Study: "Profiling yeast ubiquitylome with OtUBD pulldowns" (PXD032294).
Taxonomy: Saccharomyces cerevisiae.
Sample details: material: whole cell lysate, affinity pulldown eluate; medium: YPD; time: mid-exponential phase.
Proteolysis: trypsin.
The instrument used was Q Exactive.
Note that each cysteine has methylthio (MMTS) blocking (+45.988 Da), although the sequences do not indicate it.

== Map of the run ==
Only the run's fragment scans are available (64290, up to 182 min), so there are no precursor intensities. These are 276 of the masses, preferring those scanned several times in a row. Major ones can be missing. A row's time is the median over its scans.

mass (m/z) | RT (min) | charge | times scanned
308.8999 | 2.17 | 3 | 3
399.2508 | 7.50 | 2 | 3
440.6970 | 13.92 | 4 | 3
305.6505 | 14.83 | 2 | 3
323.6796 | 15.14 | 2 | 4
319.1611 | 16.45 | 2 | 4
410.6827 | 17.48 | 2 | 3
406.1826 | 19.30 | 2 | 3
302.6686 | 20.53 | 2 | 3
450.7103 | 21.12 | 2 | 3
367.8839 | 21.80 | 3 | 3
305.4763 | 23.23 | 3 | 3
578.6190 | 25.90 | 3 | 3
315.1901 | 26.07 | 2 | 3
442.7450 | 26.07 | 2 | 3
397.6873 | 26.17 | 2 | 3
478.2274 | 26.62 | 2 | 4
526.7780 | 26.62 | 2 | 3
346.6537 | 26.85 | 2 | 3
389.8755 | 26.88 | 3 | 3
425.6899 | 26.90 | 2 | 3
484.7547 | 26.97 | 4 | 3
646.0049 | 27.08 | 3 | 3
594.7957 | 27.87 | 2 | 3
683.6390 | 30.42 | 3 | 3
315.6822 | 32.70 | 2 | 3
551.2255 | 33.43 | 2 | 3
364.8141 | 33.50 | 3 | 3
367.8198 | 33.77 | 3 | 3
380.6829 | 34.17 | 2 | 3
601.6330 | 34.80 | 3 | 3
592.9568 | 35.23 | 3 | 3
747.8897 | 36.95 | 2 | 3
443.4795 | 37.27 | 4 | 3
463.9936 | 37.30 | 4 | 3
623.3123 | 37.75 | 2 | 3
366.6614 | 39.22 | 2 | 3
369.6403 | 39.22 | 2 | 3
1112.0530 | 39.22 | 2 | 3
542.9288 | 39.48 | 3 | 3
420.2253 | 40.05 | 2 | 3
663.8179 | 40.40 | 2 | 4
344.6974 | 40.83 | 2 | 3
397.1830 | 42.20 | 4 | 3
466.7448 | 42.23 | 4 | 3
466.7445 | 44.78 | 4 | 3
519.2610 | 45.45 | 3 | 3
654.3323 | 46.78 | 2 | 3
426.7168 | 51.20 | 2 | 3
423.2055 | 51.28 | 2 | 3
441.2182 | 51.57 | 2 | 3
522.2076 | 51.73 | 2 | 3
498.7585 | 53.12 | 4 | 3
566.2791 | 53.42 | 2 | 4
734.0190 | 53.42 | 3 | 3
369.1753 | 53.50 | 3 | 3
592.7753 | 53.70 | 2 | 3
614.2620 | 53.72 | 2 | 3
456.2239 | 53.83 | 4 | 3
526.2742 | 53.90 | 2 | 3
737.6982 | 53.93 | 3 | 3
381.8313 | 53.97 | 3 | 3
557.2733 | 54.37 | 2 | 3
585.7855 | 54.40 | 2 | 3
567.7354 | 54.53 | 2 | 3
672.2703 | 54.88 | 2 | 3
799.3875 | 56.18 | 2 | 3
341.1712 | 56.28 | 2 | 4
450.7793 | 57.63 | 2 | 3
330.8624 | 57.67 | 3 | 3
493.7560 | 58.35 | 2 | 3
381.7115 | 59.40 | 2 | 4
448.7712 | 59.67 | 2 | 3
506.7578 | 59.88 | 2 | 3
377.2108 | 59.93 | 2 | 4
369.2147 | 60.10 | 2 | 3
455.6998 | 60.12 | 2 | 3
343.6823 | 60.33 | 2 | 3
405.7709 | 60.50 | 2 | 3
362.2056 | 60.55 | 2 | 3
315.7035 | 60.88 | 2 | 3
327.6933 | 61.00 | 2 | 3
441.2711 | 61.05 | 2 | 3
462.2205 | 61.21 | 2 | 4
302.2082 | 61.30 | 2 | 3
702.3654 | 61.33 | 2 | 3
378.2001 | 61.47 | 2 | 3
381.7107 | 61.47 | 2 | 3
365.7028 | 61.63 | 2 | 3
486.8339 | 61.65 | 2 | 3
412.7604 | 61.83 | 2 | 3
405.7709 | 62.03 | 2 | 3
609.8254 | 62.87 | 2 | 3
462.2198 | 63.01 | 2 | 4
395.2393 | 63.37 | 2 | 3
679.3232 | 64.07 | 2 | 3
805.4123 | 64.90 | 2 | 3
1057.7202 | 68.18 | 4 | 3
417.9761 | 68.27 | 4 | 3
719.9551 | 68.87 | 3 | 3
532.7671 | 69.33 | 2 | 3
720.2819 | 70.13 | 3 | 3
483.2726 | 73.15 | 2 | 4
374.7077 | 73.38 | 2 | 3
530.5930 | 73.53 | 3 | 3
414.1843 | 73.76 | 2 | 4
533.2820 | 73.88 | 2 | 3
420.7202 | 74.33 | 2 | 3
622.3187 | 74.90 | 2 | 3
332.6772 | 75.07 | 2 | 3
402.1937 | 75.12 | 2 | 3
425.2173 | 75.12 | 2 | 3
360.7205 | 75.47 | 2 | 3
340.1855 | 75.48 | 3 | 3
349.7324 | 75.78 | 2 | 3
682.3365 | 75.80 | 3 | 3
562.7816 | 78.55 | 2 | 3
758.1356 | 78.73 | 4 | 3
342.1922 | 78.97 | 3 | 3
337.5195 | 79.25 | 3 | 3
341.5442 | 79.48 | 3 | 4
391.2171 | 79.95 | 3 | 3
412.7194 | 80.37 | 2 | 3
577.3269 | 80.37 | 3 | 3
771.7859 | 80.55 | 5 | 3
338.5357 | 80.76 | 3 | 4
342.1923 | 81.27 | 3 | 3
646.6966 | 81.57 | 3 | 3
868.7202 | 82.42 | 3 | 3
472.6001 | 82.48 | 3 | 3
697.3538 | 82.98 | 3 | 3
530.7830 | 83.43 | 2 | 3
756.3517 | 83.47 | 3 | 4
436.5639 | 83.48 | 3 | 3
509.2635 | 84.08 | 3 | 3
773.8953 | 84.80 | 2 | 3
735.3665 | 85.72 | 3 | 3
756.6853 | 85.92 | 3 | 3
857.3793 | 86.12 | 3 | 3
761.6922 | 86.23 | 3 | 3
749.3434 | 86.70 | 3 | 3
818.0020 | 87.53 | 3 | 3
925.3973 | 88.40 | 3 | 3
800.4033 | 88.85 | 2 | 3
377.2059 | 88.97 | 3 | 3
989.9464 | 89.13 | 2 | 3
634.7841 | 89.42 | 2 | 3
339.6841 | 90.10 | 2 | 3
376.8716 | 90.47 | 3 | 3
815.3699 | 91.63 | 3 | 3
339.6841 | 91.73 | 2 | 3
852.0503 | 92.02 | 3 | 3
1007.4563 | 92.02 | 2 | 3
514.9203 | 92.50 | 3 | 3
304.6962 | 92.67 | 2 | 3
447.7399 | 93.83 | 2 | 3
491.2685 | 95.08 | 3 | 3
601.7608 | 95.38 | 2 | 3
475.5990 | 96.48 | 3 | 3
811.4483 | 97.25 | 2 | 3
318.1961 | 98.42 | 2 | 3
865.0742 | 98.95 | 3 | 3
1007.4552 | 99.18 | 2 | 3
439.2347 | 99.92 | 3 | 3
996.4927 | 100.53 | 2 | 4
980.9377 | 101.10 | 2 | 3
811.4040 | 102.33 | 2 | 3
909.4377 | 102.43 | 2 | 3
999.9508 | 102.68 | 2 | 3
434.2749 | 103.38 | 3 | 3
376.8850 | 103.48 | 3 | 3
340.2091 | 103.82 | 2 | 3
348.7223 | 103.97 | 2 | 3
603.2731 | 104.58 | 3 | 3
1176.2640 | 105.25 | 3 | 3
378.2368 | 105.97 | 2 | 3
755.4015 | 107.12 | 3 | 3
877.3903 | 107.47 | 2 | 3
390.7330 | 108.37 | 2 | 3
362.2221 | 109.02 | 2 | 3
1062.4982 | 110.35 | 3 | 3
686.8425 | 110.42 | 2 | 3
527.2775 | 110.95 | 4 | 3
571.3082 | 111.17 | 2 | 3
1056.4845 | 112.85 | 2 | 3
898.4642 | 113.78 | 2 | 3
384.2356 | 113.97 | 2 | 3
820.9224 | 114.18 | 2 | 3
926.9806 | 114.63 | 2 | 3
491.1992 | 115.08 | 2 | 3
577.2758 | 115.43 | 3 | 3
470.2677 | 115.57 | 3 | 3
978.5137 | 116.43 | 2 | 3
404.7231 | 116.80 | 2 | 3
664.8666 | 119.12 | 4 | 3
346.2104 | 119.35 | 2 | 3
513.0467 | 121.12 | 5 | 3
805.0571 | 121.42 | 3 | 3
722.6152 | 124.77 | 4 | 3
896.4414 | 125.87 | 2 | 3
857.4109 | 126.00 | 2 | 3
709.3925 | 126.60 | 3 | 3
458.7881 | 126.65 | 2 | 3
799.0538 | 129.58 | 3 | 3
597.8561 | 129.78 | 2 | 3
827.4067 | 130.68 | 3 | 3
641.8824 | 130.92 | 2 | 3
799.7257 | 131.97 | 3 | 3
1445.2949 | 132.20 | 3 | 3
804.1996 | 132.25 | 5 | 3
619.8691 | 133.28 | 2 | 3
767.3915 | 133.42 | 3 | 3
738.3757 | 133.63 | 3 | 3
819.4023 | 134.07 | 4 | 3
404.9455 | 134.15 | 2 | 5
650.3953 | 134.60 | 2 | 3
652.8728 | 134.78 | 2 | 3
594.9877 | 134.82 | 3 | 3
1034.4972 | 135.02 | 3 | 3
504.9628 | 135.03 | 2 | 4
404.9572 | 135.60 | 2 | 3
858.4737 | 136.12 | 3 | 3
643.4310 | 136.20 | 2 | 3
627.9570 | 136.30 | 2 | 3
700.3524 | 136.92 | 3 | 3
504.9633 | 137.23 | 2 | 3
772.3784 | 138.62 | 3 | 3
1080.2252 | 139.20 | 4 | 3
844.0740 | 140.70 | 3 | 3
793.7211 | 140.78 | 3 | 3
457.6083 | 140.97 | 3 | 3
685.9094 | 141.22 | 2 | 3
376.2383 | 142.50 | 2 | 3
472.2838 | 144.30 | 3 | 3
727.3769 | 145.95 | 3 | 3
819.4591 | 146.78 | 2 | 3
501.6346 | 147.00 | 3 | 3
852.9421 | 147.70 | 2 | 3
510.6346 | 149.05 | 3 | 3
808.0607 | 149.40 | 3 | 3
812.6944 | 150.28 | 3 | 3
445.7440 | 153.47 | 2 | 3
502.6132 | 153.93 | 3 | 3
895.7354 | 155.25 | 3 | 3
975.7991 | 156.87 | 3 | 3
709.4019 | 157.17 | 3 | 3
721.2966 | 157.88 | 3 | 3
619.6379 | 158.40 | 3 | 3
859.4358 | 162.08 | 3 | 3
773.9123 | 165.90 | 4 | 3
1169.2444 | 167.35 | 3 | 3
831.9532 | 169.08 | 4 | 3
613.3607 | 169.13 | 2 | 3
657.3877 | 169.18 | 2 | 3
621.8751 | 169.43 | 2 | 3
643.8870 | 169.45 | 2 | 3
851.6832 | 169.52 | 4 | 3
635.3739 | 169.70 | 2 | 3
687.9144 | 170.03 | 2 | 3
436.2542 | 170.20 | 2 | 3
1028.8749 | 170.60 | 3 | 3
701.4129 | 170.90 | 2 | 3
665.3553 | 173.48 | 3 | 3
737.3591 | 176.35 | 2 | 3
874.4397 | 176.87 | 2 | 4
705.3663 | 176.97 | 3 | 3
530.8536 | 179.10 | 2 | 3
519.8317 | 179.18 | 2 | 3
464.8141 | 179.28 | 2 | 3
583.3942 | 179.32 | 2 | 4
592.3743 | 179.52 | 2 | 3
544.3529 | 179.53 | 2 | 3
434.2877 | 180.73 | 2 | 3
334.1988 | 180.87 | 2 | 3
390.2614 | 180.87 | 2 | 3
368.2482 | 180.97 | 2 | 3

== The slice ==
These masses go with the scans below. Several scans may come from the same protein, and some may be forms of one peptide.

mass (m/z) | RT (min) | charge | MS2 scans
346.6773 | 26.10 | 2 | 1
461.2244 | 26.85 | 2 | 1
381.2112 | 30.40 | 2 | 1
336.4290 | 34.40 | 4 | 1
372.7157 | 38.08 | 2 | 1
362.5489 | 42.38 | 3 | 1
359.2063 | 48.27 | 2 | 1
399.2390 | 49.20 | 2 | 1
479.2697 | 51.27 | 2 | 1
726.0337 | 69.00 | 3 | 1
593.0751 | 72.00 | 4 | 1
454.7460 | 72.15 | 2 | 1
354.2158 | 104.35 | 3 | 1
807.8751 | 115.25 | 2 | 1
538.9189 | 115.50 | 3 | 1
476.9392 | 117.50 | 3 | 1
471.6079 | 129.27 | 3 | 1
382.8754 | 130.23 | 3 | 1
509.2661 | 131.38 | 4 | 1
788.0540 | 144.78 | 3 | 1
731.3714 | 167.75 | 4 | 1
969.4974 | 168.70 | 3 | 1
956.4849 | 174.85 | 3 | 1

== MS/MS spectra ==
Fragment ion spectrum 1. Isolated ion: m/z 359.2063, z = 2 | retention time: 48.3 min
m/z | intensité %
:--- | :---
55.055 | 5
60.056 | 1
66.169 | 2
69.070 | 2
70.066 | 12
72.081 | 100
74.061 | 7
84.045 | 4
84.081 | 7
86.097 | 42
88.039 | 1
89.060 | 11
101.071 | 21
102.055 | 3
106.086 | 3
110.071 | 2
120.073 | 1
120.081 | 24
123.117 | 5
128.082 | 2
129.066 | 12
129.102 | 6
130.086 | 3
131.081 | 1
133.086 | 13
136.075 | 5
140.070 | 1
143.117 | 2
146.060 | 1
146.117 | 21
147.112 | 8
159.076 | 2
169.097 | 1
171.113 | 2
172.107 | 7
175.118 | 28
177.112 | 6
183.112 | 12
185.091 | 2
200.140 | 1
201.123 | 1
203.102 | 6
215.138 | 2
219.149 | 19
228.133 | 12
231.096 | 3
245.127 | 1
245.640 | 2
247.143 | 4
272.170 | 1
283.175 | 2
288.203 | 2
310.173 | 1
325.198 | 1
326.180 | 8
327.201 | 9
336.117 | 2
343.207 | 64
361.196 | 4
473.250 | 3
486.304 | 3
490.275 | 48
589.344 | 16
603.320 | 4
Identified fragments: 72.081 [immonium V], 343.207 [y3], 490.275 [y4], 175.118 [y1], 120.081 [immonium F], 101.071 [a2], 219.149 [int(VF-CO)], 589.344 [y5], 228.133 [b3], 129.066 [b2], 70.066 [immonium P], 326.180 [y3-NH3], 247.143 [int(VF)], 473.250 [y4-NH3], 171.113 [int(AV)], 245.640 [y4^2], 143.117 [int(AV-CO)], 325.198 [y3-H2O], 200.140 [a3], 169.097 [int(PA)], 245.127 [int(FP)]
Putative peptide: GAVFPAR, strong
From: Acetyl-CoA carboxylase (ACC1, Q00955)

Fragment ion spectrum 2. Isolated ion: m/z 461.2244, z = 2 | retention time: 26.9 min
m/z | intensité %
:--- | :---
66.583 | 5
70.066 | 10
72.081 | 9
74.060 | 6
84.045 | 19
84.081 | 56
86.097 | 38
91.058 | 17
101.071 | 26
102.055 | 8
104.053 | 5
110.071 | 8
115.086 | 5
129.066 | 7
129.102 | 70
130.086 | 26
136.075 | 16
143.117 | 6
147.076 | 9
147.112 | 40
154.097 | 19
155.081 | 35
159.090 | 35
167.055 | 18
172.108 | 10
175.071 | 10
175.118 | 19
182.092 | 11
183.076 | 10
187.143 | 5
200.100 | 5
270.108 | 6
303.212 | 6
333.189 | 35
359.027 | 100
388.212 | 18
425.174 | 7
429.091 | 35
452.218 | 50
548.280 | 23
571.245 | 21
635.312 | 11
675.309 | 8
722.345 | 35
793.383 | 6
Identified fragments: 129.102 [y1-H2O], 84.081 [immonium K-NH3], 452.218 [precursor-H2O^2], 147.112 [y1], 333.189 [y2], 722.345 [y6], 159.090 [immonium W], 101.071 [a1], 130.086 [y1-NH3], 548.280 [y4], 571.245 [b6-H2O], 84.045 [immonium Q-NH3], 635.312 [y5], 182.092 [b2-H2O], 183.076 [b2-NH3], 172.108 [a2], 270.108 [b3-NH3], 793.383 [y7], 200.100 [b2]
Putative peptide: QASSSQWK, very strong
From: Acetyl-CoA carboxylase (ACC1, Q00955)

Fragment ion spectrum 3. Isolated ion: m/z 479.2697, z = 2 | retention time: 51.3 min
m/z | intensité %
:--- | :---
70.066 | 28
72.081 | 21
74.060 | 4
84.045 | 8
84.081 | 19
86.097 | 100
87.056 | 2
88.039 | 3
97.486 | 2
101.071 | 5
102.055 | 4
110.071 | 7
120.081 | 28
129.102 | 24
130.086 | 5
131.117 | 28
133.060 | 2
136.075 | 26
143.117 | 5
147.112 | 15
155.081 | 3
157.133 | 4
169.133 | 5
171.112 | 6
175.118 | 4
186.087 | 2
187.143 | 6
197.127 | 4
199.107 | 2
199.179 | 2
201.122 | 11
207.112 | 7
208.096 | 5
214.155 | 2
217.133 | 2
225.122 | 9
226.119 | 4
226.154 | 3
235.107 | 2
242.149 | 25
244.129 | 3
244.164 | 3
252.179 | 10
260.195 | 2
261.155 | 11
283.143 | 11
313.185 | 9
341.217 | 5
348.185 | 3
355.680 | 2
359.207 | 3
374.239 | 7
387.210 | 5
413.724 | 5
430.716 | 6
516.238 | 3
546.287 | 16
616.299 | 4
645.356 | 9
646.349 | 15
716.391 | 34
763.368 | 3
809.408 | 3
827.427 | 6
Identified fragments: 86.097 [immonium L/I], 716.391 [y7], 242.149 [b2], 129.102 [y1-H2O], 72.081 [immonium V], 84.081 [immonium K-NH3], 546.287 [y5], 147.112 [y1], 261.155 [y2], 225.122 [b2-NH3], 313.185 [b3], 645.356 [y6], 84.045 [immonium Q-NH3], 374.239 [y3], 171.112 [int(AV)], 827.427 [y8-NH3], 143.117 [int(AV-CO)], 130.086 [y1-NH3], 413.724 [y8-H2O^2], 101.071 [immonium Q], 88.039 [immonium D], 244.129 [y2-NH3], 214.155 [a2], 87.056 [immonium N]
Putative peptide: LQAVGDLNK, very strong
From: Pyruvate carboxylase 2 (PYC2, P32327) (or a close relative)

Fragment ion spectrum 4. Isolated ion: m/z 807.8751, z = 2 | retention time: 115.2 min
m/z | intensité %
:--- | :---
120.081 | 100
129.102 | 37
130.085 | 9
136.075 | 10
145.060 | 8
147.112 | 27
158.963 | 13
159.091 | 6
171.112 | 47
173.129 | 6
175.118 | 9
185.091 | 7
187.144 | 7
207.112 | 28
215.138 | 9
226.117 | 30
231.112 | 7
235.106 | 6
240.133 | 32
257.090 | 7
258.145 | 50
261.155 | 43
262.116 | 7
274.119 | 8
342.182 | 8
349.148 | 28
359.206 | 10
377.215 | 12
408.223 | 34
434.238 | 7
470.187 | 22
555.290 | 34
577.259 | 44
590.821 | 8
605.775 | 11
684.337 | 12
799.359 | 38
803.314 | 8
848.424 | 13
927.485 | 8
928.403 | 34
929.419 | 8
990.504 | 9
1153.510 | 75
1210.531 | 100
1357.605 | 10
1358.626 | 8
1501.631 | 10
Identified fragments: 1210.531 [y10], 120.081 [immonium F], 1153.510 [y9], 258.145 [b3], 171.112 [b2], 577.259 [y9^2], 261.155 [y2], 799.359 [y6], 129.102 [y1-H2O], 408.223 [y3], 555.290 [y4], 928.403 [y7], 240.133 [b3-H2O], 226.117 [int(PQ)], 207.112 [int(SF-CO)], 349.148 [int(GSFG)], 147.112 [y1], 470.187 [int(PQED)], 684.337 [y5], 605.775 [y10^2], 1357.605 [y11], 130.085 [y1-NH3], 145.060 [int(GS)], 262.116 [int(FN)], 235.106 [int(SF)]
Putative peptide: IGSFGPQEDEFFNK, very strong
From: Acetyl-CoA carboxylase (ACC1, Q00955)

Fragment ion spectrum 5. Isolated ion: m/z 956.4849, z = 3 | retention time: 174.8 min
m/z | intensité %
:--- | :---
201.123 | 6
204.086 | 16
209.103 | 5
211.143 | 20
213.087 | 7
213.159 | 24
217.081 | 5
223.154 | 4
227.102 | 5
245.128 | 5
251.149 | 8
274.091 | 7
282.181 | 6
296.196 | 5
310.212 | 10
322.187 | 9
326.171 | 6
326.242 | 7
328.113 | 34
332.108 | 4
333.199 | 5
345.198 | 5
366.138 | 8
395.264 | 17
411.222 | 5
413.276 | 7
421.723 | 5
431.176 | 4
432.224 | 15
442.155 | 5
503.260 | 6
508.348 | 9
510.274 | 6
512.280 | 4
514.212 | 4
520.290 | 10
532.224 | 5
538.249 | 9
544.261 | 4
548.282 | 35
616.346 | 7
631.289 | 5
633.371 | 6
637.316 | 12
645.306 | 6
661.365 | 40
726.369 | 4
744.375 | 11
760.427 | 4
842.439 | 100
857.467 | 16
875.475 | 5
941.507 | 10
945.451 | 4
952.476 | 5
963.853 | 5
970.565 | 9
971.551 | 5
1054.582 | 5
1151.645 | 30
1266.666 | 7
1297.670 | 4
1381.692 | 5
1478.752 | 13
Identified fragments: 842.439 [y7], 661.365 [int(PEIAHI)], 548.282 [int(PEIAH)], 328.113 [int(PDD)], 1151.645 [y10], 213.159 [b2], 211.143 [int(PL)], 395.264 [b4-H2O], 857.467 [b8-H2O], 432.224 [y3], 1478.752 [y13], 637.316 [int(PDDPLV)], 744.375 [b7-H2O], 941.507 [y8], 310.212 [int(PLV)], 322.187 [int(IAH)], 538.249 [int(PDDPL)], 508.348 [b5-H2O], 251.149 [int(HI)], 616.346 [y5], 413.276 [b4], 326.242 [b3], 213.087 [int(PD)], 1266.666 [y11], 201.123 [int(LS)], 503.260 [y4], 326.171 [int(DPL)], 421.723 [y7^2], 227.102 [int(PE)], 411.222 [int(PEIA)], 209.103 [int(AH)], 217.081 [int(TD)], 1054.582 [y9], 875.475 [b8], 1381.692 [y12], 442.155 [int(NPDD)], 223.154 [int(HI-CO)]
Putative peptide: VLLSICSLLTDANPDDPLVPEIAHIY, very strong
From: Ubiquitin-conjugating enzyme E2 4 (UBC4, P15731)

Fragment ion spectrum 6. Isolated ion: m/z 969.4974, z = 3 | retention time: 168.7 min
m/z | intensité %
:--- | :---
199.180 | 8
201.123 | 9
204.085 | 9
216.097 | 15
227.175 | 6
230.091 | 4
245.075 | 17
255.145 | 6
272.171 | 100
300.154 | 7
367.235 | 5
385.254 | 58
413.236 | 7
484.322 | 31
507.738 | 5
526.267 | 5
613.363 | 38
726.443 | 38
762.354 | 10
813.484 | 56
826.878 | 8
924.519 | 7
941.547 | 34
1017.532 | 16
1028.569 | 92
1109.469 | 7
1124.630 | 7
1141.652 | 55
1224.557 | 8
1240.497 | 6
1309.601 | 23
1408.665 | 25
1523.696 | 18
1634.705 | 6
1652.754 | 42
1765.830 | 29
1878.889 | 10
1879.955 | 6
Identified fragments: 272.171 [y2], 1028.569 [y9], 385.254 [y3], 813.484 [y7], 1141.652 [y10], 1652.754 [b15], 726.443 [y6], 613.363 [y5], 941.547 [y8], 484.322 [y4], 1765.830 [b16], 1408.665 [b13], 1309.601 [b12], 1523.696 [b14], 245.075 [int(DE)], 216.097 [int(SQ)], 1878.889 [b17], 762.354 [b14^2], 201.123 [int(LS)], 826.878 [b15^2], 199.180 [int(IL-CO)], 413.236 [b4], 300.154 [b3], 1124.630 [y10-NH3], 924.519 [y8-NH3], 227.175 [int(IL)], 255.145 [y2-NH3], 526.267 [b5-H2O]
Putative peptide: EGILMAVDHLDDVDEILSQSLEVIPR, very strong
From: Acetyl-CoA carboxylase (ACC1, Q00955)

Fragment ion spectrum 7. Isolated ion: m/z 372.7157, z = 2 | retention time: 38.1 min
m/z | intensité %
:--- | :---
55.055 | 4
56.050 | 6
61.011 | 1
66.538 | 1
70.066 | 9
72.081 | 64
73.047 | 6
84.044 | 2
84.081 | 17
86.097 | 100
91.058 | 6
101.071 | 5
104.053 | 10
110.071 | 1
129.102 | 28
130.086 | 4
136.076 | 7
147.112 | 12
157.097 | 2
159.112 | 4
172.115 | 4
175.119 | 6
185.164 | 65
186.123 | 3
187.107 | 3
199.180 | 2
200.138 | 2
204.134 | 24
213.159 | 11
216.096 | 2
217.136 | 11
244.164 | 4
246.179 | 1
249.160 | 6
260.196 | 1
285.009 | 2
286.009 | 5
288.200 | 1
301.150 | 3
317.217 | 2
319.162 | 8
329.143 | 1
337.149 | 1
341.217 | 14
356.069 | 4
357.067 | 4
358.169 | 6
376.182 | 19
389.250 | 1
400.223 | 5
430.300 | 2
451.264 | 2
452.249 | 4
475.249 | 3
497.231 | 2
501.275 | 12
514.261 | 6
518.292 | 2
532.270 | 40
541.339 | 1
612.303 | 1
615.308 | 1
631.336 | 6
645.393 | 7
Identified fragments: 86.097 [immonium L/I], 185.164 [a2], 72.081 [immonium V], 532.270 [y6], 129.102 [y1-H2O], 204.134 [y2], 376.182 [y4], 84.081 [immonium K-NH3], 147.112 [y1], 213.159 [b2], 319.162 [y3], 631.336 [y7], 358.169 [y4-H2O], 130.086 [y1-NH3], 186.123 [y2-H2O], 187.107 [y2-NH3], 301.150 [y3-H2O], 475.249 [y5], 157.097 [int(VG)], 329.143 [int(GVGN[+0.9840])]
Putative peptide: LVGVGN[+0.9840]GK, very strong
From: Ras-related protein SEC4 (SEC4, P07560)

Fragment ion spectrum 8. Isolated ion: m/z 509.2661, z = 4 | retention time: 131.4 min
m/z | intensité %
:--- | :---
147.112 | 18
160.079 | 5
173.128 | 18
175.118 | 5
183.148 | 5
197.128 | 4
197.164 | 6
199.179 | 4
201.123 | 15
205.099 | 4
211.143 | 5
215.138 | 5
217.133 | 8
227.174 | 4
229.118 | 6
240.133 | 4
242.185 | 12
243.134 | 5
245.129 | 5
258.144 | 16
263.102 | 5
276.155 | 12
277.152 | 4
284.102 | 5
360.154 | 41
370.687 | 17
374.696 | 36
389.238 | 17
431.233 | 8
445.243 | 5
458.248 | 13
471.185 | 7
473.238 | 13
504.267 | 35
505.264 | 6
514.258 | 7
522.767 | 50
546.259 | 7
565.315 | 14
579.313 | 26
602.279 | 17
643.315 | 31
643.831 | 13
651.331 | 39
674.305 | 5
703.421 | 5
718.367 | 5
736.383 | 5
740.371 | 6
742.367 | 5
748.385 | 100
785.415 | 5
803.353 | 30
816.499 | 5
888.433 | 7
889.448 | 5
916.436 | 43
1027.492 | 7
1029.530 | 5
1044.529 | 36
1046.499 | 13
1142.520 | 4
Identified fragments: 748.385 [y6], 522.767 [b9^2], 360.154 [int(PFD)], 651.331 [y5], 374.696 [y6^2], 1044.529 [b9], 504.267 [y4], 579.313 [b10^2], 147.112 [y1], 389.238 [y3], 602.279 [int(PFDLE)], 258.144 [y2-H2O], 201.123 [int(DL-CO)], 458.248 [b8^2], 473.238 [int(PFDL)], 643.831 [b11^2], 276.155 [y2], 242.185 [b2], 217.133 [int(PF-CO)], 514.258 [b9-NH3^2], 229.118 [int(DL)], 215.138 [int(LT)], 243.134 [int(LE)], 263.102 [int(FD)], 245.129 [int(PF)], 197.128 [int(LT-H2O)]
Putative peptide: KLTCRPGLELEPFDLEK, very strong
From: Pyruvate carboxylase 2 (PYC2, P32327) (or a close relative)

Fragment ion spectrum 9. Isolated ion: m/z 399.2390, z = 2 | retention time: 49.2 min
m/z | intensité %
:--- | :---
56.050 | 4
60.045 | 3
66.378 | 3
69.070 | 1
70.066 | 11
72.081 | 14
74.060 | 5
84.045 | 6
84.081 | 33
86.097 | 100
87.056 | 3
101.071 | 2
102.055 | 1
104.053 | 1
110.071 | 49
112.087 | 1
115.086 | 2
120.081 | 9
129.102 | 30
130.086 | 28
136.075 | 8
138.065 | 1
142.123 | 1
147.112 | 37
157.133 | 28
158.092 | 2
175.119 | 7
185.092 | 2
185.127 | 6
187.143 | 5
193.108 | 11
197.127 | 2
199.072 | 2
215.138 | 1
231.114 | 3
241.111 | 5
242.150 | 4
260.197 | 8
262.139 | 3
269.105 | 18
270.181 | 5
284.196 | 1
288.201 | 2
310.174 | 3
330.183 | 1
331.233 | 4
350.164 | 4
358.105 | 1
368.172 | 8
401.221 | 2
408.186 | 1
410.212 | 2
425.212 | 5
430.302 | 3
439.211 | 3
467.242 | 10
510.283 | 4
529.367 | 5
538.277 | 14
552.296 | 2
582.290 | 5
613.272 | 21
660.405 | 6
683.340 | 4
Identified fragments: 86.097 [immonium L/I], 110.071 [immonium H], 147.112 [y1], 84.081 [immonium K-NH3], 129.102 [y1-H2O], 130.086 [y1-NH3], 157.133 [int(AL-CO)], 269.105 [b2], 72.081 [immonium V], 538.277 [b5], 467.242 [b4], 368.172 [b3], 260.197 [y2], 185.127 [int(AL)], 660.405 [y6], 241.111 [a2], 529.367 [y5], 270.181 [int(VVA)], 350.164 [b3-H2O], 510.283 [a5], 331.233 [y3], 231.114 [int(MV)], 430.302 [y4], 401.221 [int(MVVA)], 104.053 [immonium M], 330.183 [int(MVV)], 284.196 [int(VAL)]
Putative peptide: HMVVALK, very strong
From: Acetyl-CoA carboxylase (ACC1, Q00955)

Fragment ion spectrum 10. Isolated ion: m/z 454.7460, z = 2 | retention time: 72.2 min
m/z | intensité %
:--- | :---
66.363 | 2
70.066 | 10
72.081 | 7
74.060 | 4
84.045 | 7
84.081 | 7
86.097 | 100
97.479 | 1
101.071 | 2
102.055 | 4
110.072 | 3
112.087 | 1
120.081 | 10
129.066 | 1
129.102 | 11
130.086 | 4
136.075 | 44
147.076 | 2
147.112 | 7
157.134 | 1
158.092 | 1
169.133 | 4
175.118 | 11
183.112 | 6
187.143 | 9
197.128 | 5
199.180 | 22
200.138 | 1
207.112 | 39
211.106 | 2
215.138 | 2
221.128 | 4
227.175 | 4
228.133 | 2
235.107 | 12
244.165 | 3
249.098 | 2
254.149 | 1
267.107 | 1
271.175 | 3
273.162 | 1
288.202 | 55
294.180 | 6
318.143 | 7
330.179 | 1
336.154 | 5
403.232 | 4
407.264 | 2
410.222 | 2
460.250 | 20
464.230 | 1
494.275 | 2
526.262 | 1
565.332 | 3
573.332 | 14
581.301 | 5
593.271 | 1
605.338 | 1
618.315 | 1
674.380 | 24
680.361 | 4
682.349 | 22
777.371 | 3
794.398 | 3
Identified fragments: 86.097 [immonium L/I], 288.202 [y2], 136.075 [immonium Y], 207.112 [a2], 674.380 [y6], 460.250 [y4], 573.332 [y5], 235.107 [b2], 175.118 [y1], 187.143 [int(TI-CO)], 318.143 [b3-H2O], 197.128 [int(TI-H2O)], 336.154 [b3], 74.060 [immonium T], 403.232 [y3], 271.175 [y2-NH3], 215.138 [int(TI)], 410.222 [y7-H2O^2], 158.092 [y1-NH3], 112.087 [immonium R-NH3]
Putative peptide: AYTIGDIR, very strong
From: Acetyl-CoA carboxylase (ACC1, Q00955)

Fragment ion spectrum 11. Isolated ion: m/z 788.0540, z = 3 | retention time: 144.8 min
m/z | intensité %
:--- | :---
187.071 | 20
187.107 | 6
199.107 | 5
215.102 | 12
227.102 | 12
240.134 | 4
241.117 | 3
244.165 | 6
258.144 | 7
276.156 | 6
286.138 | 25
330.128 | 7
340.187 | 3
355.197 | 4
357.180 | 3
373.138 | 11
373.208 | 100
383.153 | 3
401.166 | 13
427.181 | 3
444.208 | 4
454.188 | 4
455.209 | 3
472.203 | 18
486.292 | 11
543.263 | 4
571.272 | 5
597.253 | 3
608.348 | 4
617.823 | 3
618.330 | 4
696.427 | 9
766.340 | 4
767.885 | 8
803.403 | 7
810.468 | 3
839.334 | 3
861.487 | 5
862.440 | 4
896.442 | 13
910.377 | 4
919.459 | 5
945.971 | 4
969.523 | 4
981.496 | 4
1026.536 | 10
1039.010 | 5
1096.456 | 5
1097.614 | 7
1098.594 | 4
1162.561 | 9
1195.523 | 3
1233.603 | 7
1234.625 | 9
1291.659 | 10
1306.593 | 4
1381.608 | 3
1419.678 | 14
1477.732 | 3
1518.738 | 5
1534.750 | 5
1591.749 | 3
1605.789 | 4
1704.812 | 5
Identified fragments: 373.208 [y3], 286.138 [b3], 187.071 [b2], 472.203 [b5], 401.166 [b4], 896.442 [y16^2], 215.102 [int(DV)], 227.102 [int(PE)], 486.292 [y4], 1291.659 [y12], 1026.536 [y9], 1234.625 [y11], 696.427 [y6], 767.885 [y14^2], 330.128 [int(DVD)], 258.144 [a3], 803.403 [y15^2], 187.107 [y3^2], 276.156 [y2], 1534.750 [y14], 571.272 [b6], 1039.010 [y19^2], 199.107 [int(PE-CO)], 945.971 [y17^2], 444.208 [a5], 355.197 [y3-H2O], 618.330 [y11^2 isotope], 1605.789 [y15], 981.496 [y18^2], 454.188 [b5-H2O], 383.153 [b4-H2O], 617.823 [y11^2], 1477.732 [y13], 340.187 [int(LPE)], 810.468 [y7]
Putative peptide: ADVDAVWAGWGHASENPLLPEK, very strong
From: Acetyl-CoA carboxylase (ACC1, Q00955)

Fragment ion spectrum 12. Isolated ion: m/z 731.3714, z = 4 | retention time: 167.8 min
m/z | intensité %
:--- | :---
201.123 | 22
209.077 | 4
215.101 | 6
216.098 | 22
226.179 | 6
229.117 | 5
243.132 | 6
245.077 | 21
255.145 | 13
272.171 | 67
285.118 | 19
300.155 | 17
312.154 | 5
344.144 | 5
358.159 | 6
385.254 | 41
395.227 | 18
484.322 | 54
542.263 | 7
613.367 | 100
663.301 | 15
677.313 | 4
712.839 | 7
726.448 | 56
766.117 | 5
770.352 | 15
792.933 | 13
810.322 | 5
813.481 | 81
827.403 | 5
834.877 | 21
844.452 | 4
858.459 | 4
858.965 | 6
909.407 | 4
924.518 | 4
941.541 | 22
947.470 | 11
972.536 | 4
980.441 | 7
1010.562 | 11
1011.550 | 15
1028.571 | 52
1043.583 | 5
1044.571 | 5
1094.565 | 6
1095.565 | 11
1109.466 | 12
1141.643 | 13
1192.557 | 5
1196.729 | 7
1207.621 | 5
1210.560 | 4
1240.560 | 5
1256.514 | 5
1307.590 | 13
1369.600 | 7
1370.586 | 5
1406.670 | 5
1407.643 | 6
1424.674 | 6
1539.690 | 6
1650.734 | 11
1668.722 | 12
Against scan 6, this peptide measures about 15.99 Da heavier. Shared peaks include scan 6's y3, y4, y5, y6, y7, y8, y9 and y10. Shifted by that mass, divided by the ion's charge: scan 6's b13 to 1424.674, b14 to 1539.690, b14^2 to 770.352, b15 to 1668.722, b15^2 to 834.877.
Identified fragments: 613.367 [y5], 813.481 [y7], 272.171 [y2], 726.448 [y6], 484.322 [y4], 1028.571 [y9], 385.254 [y3], 941.541 [y8], 201.123 [int(LS)], 216.098 [int(SQ)], 245.077 [int(DE)], 834.877 [b15^2], 395.227 [b4-H2O], 300.155 [b3], 663.301 [b12^2], 1011.550 [y9-NH3], 770.352 [b14^2], 1307.590 [b12-H2O], 255.145 [y2-NH3], 1141.643 [y10], 1668.722 [b15], 1010.562 [y9-H2O], 1095.565 [b10], 1650.734 [b15-H2O], 542.263 [b5-H2O], 712.839 [b13^2], 243.132 [int(EI)], 1539.690 [b14], 358.159 [int(DEI)], 1424.674 [b13], 215.101 [int(VD)], 229.117 [int(LD)], 344.144 [int(LDD)], 1192.557 [b11-H2O], 1406.670 [b13-H2O], 827.403 [b8-H2O], 924.518 [y8-NH3], 1210.560 [b11]
Putative peptide: EGILM[+15.9949]AVDHLDDVDEILSQSLEVIPR, very strong
From: Acetyl-CoA carboxylase (ACC1, Q00955)

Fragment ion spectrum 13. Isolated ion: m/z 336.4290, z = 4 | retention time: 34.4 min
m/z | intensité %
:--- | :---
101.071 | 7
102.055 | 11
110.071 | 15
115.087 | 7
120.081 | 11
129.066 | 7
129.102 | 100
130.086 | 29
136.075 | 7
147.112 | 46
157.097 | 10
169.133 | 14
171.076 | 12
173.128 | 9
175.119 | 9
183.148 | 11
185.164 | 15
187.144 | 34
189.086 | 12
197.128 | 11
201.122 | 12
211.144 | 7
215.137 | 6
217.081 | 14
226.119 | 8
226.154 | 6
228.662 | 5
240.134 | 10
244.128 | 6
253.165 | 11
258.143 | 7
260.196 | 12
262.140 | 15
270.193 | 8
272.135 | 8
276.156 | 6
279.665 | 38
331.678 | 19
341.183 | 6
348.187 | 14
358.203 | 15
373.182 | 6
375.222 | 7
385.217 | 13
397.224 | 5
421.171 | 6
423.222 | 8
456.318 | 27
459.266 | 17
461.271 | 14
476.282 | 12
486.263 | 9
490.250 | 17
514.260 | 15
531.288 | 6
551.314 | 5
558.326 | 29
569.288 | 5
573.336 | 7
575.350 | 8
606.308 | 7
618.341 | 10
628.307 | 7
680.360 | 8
Identified fragments: 129.102 [y1-H2O], 147.112 [y1], 130.086 [y1-NH3], 490.250 [y4], 514.260 [b4], 358.203 [y6^2], 262.140 [y2], 385.217 [b3], 102.055 [immonium E], 253.165 [b2-NH3], 618.341 [y5], 486.263 [a4], 270.193 [b2], 628.307 [b5], 606.308 [y10-H2O^2], 375.222 [y3], 244.128 [y2-H2O], 341.183 [int(PKD)], 569.288 [int(PKDLD)]
Putative peptide: LRDENPKDLDK, very strong
From: Acetyl-CoA carboxylase (ACC1, Q00955)

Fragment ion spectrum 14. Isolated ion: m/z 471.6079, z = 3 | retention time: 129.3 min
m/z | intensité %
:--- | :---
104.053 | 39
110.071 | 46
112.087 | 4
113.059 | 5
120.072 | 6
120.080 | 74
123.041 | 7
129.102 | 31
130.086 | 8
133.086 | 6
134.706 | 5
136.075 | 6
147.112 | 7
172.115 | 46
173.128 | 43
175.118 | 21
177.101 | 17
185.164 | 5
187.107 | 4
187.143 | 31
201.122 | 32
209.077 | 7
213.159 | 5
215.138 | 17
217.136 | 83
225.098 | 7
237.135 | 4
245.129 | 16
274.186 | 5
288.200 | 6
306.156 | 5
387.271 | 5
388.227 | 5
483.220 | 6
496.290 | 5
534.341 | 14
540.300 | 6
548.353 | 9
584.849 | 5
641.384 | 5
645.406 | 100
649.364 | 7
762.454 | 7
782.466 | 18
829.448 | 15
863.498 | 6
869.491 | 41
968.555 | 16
Identified fragments: 645.406 [y5], 217.136 [a2], 120.080 [immonium F], 110.071 [immonium H], 173.128 [int(LS-CO)], 869.491 [y7], 104.053 [immonium M], 201.122 [int(LS)], 175.118 [y1], 782.466 [y6], 245.129 [b2], 968.555 [y8], 548.353 [y4], 225.098 [int(SH)], 288.200 [y2], 641.384 [y11^2], 584.849 [y10^2], 213.159 [int(IV)], 185.164 [int(IV-CO)], 187.107 [int(VS)], 112.087 [immonium R-NH3]
Putative peptide: MLSIVSHPFIIR, very strong
From: cAMP-dependent protein kinase type 3 (TPK3, P05986)

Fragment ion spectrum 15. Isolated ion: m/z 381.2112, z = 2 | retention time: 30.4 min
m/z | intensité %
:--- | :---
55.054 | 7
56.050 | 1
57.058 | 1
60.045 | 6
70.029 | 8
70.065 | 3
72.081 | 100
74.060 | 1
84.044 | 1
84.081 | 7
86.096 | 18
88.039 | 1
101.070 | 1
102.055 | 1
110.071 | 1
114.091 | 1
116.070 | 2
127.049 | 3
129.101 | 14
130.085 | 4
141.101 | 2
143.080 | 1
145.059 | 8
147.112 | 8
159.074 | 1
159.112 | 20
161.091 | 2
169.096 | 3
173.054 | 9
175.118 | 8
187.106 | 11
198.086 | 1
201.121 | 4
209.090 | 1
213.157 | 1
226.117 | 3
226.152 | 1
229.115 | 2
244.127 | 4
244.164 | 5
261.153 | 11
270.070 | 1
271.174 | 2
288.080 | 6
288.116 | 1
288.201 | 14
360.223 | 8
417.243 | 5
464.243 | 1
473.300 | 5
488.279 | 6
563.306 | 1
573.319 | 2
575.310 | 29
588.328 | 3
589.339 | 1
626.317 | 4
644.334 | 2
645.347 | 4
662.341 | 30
Identified fragments: 72.081 [immonium V], 662.341 [y6], 575.310 [y5], 159.112 [a2], 86.096 [immonium L/I], 288.201 [y2], 187.106 [b2], 175.118 [y1], 60.045 [immonium S], 488.279 [y4], 417.243 [y3], 169.096 [b2-H2O], 271.174 [y2-NH3], 644.334 [y6-H2O], 84.044 [immonium E-H2O], 288.116 [int(SAE)], 102.055 [immonium E], 159.074 [int(SA)]
Putative peptide: VSSAEIR, very strong
From: Acetyl-CoA carboxylase (ACC1, Q00955)

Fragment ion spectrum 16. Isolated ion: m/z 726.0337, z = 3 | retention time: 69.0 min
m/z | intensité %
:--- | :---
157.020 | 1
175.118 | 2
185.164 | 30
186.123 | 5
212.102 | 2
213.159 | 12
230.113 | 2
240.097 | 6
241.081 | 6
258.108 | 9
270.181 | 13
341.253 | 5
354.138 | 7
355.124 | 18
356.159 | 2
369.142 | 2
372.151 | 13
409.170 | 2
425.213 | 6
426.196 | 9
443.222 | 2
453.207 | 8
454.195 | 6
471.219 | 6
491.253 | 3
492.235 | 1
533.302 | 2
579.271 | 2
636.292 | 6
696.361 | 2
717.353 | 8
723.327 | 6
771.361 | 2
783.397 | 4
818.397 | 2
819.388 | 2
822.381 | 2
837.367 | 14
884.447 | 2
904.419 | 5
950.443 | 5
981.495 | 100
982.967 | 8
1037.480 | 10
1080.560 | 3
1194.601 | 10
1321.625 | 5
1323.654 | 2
Identified fragments: 185.164 [a2], 837.367 [y9], 270.181 [b3], 213.159 [b2], 1037.480 [y11], 636.292 [y7], 723.327 [y8], 904.419 [y19^2], 950.443 [y10], 1321.625 [y14], 818.397 [y17^2], 579.271 [y6], 492.235 [y5]
Putative peptide: LVGVGN[+0.9840]GKEGNISINSGSGNSSK, strong
From: Ras-related protein SEC4 (SEC4, P07560)

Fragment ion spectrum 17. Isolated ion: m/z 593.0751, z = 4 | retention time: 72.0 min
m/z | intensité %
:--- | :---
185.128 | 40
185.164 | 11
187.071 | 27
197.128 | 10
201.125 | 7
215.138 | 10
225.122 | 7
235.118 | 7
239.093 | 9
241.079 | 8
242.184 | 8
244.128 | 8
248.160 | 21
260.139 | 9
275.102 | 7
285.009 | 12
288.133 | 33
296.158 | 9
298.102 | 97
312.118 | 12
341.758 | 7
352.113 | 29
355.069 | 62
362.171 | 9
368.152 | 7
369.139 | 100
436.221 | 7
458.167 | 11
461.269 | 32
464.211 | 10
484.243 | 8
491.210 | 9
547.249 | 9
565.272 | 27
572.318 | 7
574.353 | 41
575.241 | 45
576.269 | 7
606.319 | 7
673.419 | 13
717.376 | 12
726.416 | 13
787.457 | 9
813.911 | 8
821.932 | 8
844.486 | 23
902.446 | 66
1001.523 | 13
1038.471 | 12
Identified fragments: 574.353 [y5], 461.269 [y4], 844.486 [y8], 248.160 [y2], 673.419 [y6], 726.416 [b7], 787.457 [y7], 242.184 [b2], 821.932 [y15^2]
Putative peptide: LKSNPSVPHLHDAQGNVINVTK as its M+1 isotope, strong
From: Pyruvate carboxylase 2 (PYC2, P32327) (or a close relative)

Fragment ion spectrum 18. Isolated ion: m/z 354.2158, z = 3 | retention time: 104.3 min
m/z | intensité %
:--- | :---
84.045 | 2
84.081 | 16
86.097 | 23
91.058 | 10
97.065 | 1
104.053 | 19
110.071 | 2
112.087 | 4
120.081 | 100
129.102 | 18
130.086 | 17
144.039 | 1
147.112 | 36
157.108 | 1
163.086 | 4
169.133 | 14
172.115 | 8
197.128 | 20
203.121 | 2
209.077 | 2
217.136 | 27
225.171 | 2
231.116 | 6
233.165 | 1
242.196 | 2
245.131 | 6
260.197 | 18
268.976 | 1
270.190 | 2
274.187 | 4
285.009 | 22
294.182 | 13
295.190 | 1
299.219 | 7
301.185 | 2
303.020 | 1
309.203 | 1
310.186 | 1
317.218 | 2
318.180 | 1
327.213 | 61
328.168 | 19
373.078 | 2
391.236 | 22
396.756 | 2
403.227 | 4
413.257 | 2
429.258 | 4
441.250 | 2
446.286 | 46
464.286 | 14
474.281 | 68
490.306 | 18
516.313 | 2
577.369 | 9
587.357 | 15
Identified fragments: 120.081 [immonium F], 474.281 [b4], 327.213 [b3], 446.286 [a4], 147.112 [y1], 217.136 [int(MI-CO)], 86.097 [immonium L/I], 391.236 [y3], 197.128 [int(PV)], 104.053 [immonium M], 328.168 [int(PVM)], 129.102 [y1-H2O], 260.197 [y2], 490.306 [y4], 130.086 [y1-NH3], 84.081 [immonium K-NH3], 587.357 [y5], 169.133 [int(PV-CO)], 294.182 [y5^2], 299.219 [a3], 245.131 [int(MI)], 231.116 [int(VM)], 112.087 [immonium R-NH3], 270.190 [b2], 441.250 [int(PVMI)], 203.121 [int(VM-CO)], 242.196 [a2], 309.203 [b3-H2O], 318.180 [int(IGF)], 310.186 [b3-NH3]
Putative peptide: RIGFPVMIK, very strong
From: Acetyl-CoA carboxylase (ACC1, Q00955)

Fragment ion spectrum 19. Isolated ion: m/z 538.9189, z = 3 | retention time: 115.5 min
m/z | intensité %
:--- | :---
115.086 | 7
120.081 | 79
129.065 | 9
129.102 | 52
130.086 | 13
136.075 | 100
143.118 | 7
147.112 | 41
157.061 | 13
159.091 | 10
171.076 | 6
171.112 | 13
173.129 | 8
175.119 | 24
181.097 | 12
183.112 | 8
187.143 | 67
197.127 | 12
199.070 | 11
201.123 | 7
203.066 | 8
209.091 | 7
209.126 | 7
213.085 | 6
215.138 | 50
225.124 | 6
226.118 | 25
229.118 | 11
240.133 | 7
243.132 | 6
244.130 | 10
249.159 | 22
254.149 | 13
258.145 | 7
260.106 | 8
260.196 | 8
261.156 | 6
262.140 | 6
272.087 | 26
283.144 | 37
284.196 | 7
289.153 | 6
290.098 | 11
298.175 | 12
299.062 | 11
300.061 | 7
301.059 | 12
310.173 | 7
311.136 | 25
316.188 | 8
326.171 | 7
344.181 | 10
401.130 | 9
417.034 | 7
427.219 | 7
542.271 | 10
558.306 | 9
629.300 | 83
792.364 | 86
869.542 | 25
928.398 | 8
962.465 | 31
Same neutral mass as scan 4, in a different charge state and at about the same time. Recurring here: that scan's b2, b3, y1, y2 and y7.
Identified fragments: 120.081 [immonium F], 129.102 [y1-H2O], 147.112 [y1], 130.086 [y1-NH3], 171.112 [b2], 244.130 [y2-NH3], 928.398 [y7], 143.118 [a2], 258.145 [b3], 240.133 [b3-H2O], 261.156 [y2]
Putative peptide: IGSFGPQEDEFFNK, strong
From: Acetyl-CoA carboxylase (ACC1, Q00955)

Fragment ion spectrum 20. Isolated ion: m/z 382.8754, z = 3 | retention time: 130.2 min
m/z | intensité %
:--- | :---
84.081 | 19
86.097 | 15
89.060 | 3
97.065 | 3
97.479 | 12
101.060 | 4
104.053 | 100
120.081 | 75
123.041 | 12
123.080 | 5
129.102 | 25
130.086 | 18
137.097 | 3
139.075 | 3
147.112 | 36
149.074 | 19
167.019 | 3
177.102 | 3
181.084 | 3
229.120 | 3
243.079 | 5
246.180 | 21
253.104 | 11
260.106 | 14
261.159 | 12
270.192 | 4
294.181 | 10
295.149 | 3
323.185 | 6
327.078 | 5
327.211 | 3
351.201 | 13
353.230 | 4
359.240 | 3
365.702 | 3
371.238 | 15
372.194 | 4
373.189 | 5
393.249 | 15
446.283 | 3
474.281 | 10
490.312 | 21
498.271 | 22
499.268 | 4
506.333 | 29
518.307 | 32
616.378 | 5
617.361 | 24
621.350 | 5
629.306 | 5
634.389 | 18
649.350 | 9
Identified fragments: 104.053 [immonium M], 120.081 [immonium F], 147.112 [y1], 518.307 [b4], 129.102 [y1-H2O], 498.271 [y4], 490.312 [a4], 84.081 [immonium K-NH3], 130.086 [y1-NH3], 371.238 [b3], 86.097 [immonium L/I], 351.201 [y3], 294.181 [y2], 649.350 [b5], 629.306 [y5], 621.350 [a5], 270.192 [b2], 353.230 [b3-H2O]
Putative peptide: RITFMFGFK, very strong
From: Acetyl-CoA carboxylase (ACC1, Q00955)

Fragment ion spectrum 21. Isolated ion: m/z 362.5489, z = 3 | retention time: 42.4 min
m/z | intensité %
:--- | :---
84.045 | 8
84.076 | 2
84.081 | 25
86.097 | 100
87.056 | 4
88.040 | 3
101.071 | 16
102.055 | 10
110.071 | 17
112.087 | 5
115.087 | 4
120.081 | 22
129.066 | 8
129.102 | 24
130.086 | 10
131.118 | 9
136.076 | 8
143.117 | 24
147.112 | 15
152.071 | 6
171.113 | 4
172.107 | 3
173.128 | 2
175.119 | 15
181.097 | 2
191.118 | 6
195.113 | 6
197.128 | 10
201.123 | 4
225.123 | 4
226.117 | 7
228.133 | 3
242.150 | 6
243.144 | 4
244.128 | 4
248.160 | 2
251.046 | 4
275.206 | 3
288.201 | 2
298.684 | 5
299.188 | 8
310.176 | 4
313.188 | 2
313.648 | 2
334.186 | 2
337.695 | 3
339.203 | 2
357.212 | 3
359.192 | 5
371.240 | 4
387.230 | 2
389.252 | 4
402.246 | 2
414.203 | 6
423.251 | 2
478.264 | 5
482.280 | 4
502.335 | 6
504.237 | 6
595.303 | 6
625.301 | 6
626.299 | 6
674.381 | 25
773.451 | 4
Relative to scan 3, this peptide measures about 128.10 Da heavier. Recurring here: that scan's b2, b3 and y1. Shifted by that mass: that scan's y2 to 389.252 (y3 here), y3 to 502.335 (y4 here), y5 to 674.381 (y6 here), y6 to 773.451 (y7 here).
Identified fragments: 86.097 [immonium L/I], 674.381 [y6], 84.081 [immonium K-NH3], 129.102 [y1-H2O], 101.071 [immonium Q], 147.112 [y1], 130.086 [y1-NH3], 84.045 [immonium Q-NH3], 502.335 [y4], 242.150 [b2], 478.264 [y9-NH3^2], 87.056 [immonium N], 225.123 [b2-NH3], 389.252 [y3], 773.451 [y7], 371.240 [y3-H2O], 88.040 [immonium D], 337.695 [y6^2], 228.133 [int(AVG)], 275.206 [y2], 387.230 [y7^2], 313.188 [b3]
Putative peptide: LQAVGDLNKK, very strong
From: Pyruvate carboxylase 2 (PYC2, P32327) (or a close relative)

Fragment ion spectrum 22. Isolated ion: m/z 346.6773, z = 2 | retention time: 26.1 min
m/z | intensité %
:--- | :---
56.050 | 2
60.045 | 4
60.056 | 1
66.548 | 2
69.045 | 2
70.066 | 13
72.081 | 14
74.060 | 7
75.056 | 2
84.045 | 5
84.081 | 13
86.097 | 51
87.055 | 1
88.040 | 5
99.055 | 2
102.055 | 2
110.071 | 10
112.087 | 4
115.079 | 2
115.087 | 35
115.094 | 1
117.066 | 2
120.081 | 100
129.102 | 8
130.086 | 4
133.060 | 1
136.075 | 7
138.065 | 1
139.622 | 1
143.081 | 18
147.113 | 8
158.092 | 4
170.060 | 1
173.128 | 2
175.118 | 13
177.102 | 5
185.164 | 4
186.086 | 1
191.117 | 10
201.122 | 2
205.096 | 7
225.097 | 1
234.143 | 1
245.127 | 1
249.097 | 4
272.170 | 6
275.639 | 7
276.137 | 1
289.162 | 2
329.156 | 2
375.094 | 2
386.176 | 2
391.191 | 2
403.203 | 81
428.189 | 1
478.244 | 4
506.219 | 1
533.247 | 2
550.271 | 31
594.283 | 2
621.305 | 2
Identified fragments: 120.081 [immonium F], 403.203 [y5], 115.087 [a2], 550.271 [y6], 143.081 [b2], 175.118 [y1], 205.096 [int(FG)], 275.639 [y6^2], 177.102 [int(FG-CO)], 112.087 [immonium R-NH3], 158.092 [y1-NH3], 621.305 [y7], 289.162 [y3], 533.247 [y6-NH3], 329.156 [b4-H2O]
Putative peptide: AAFGGGGR, very strong
From: Pyruvate carboxylase 2 (PYC2, P32327) (or a close relative)

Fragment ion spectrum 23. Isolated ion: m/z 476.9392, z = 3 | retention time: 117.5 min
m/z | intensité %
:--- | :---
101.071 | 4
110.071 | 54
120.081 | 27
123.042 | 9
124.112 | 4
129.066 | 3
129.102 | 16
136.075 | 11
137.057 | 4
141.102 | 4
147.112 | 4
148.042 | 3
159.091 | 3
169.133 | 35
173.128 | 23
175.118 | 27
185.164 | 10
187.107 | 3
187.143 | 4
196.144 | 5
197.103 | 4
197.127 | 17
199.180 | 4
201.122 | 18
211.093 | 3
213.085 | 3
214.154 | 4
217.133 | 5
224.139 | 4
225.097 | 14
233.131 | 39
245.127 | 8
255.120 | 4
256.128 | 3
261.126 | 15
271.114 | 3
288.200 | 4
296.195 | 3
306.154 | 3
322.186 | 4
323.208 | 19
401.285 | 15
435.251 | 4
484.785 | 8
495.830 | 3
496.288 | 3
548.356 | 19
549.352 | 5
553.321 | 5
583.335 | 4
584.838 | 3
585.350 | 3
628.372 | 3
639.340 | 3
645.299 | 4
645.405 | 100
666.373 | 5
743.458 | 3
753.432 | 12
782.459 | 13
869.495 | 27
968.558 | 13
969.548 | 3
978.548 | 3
Against scan 14, this peptide measures about 15.99 Da heavier. The peaks in common include that scan's y1, y2, y4, y5, y6, y7, y8 and y10^2. Moved by the same mass: that scan's b2 to 261.126.
Identified fragments: 645.405 [y5], 110.071 [immonium H], 233.131 [a2], 869.495 [y7], 175.118 [y1], 120.081 [immonium F], 173.128 [int(LS-CO)], 548.356 [y4], 323.208 [y5^2], 201.122 [int(LS)], 197.127 [b2-CH4SO], 401.285 [y3], 261.126 [b2], 225.097 [int(SH)], 782.459 [y6], 968.558 [y8], 245.127 [int(PF)], 484.785 [y8^2], 217.133 [int(PF-CO)], 288.200 [y2], 197.103 [int(SH-CO)], 435.251 [y7^2], 584.838 [y10^2], 628.372 [y5-NH3], 187.107 [int(VS)]
Putative peptide: M[+15.9949]LSIVSHPFIIR, very strong
From: cAMP-dependent protein kinase type 3 (TPK3, P05986)

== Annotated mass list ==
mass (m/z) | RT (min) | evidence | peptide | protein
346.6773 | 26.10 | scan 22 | AAFGGGGR | PYC2 (or a close relative)
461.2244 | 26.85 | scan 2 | QASSSQWK | ACC1
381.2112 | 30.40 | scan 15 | VSSAEIR | ACC1
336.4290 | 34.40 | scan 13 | LRDENPKDLDK | ACC1
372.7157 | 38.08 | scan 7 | LVGVGN[+0.9840]GK | SEC4
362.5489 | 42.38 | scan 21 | LQAVGDLNKK | PYC2 (or a close relative)
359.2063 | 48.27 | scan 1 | GAVFPAR | ACC1
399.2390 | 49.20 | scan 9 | HMVVALK | ACC1
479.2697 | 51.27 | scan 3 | LQAVGDLNK | PYC2 (or a close relative)
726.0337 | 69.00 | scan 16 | LVGVGN[+0.9840]GKEGNISINSGSGNSSK | SEC4
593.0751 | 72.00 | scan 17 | LKSNPSVPHLHDAQGNVINVTK as its M+1 isotope | PYC2 (or a close relative)
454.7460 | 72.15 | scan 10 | AYTIGDIR | ACC1
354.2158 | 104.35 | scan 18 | RIGFPVMIK | ACC1
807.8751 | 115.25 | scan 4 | IGSFGPQEDEFFNK | ACC1
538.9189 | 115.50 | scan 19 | IGSFGPQEDEFFNK | ACC1
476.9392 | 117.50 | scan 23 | M[+15.9949]LSIVSHPFIIR | TPK3
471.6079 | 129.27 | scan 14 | MLSIVSHPFIIR | TPK3
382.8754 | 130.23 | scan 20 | RITFMFGFK | ACC1
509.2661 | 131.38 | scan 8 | KLTCRPGLELEPFDLEK | PYC2 (or a close relative)
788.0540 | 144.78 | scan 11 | ADVDAVWAGWGHASENPLLPEK | ACC1
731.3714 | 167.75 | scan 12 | EGILM[+15.9949]AVDHLDDVDEILSQSLEVIPR | ACC1
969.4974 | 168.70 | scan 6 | EGILMAVDHLDDVDEILSQSLEVIPR | ACC1
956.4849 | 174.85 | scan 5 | VLLSICSLLTDANPDDPLVPEIAHIY | UBC4

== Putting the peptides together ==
- Scans 1, 2, 4, 6, 9, 10, 11, 12, 13, 15, 18, 19 and 20: 11 peptides of Acetyl-CoA carboxylase (ACC1, Q00955). These scans cover residues 141-162, 244-252, 522-528, 873-879, 954-964, 1112-1119, 1174-1199, 1260-1268, 1420-1426, 1517-1524 and 1593-1606 of its 2233 residues.
- Scans 3, 8, 17, 21 and 22: 5 peptides of Pyruvate carboxylase 2 (PYC2, P32327). These scans cover residues 180-187, 508-529, 965-981 and 1053-1062 of its 1180 residues. Each could also come from a close relative.
- Scans 7 and 16: 2 peptides of Ras-related protein SEC4 (SEC4, P07560). These scans cover residues 189-211 of its 215 residues.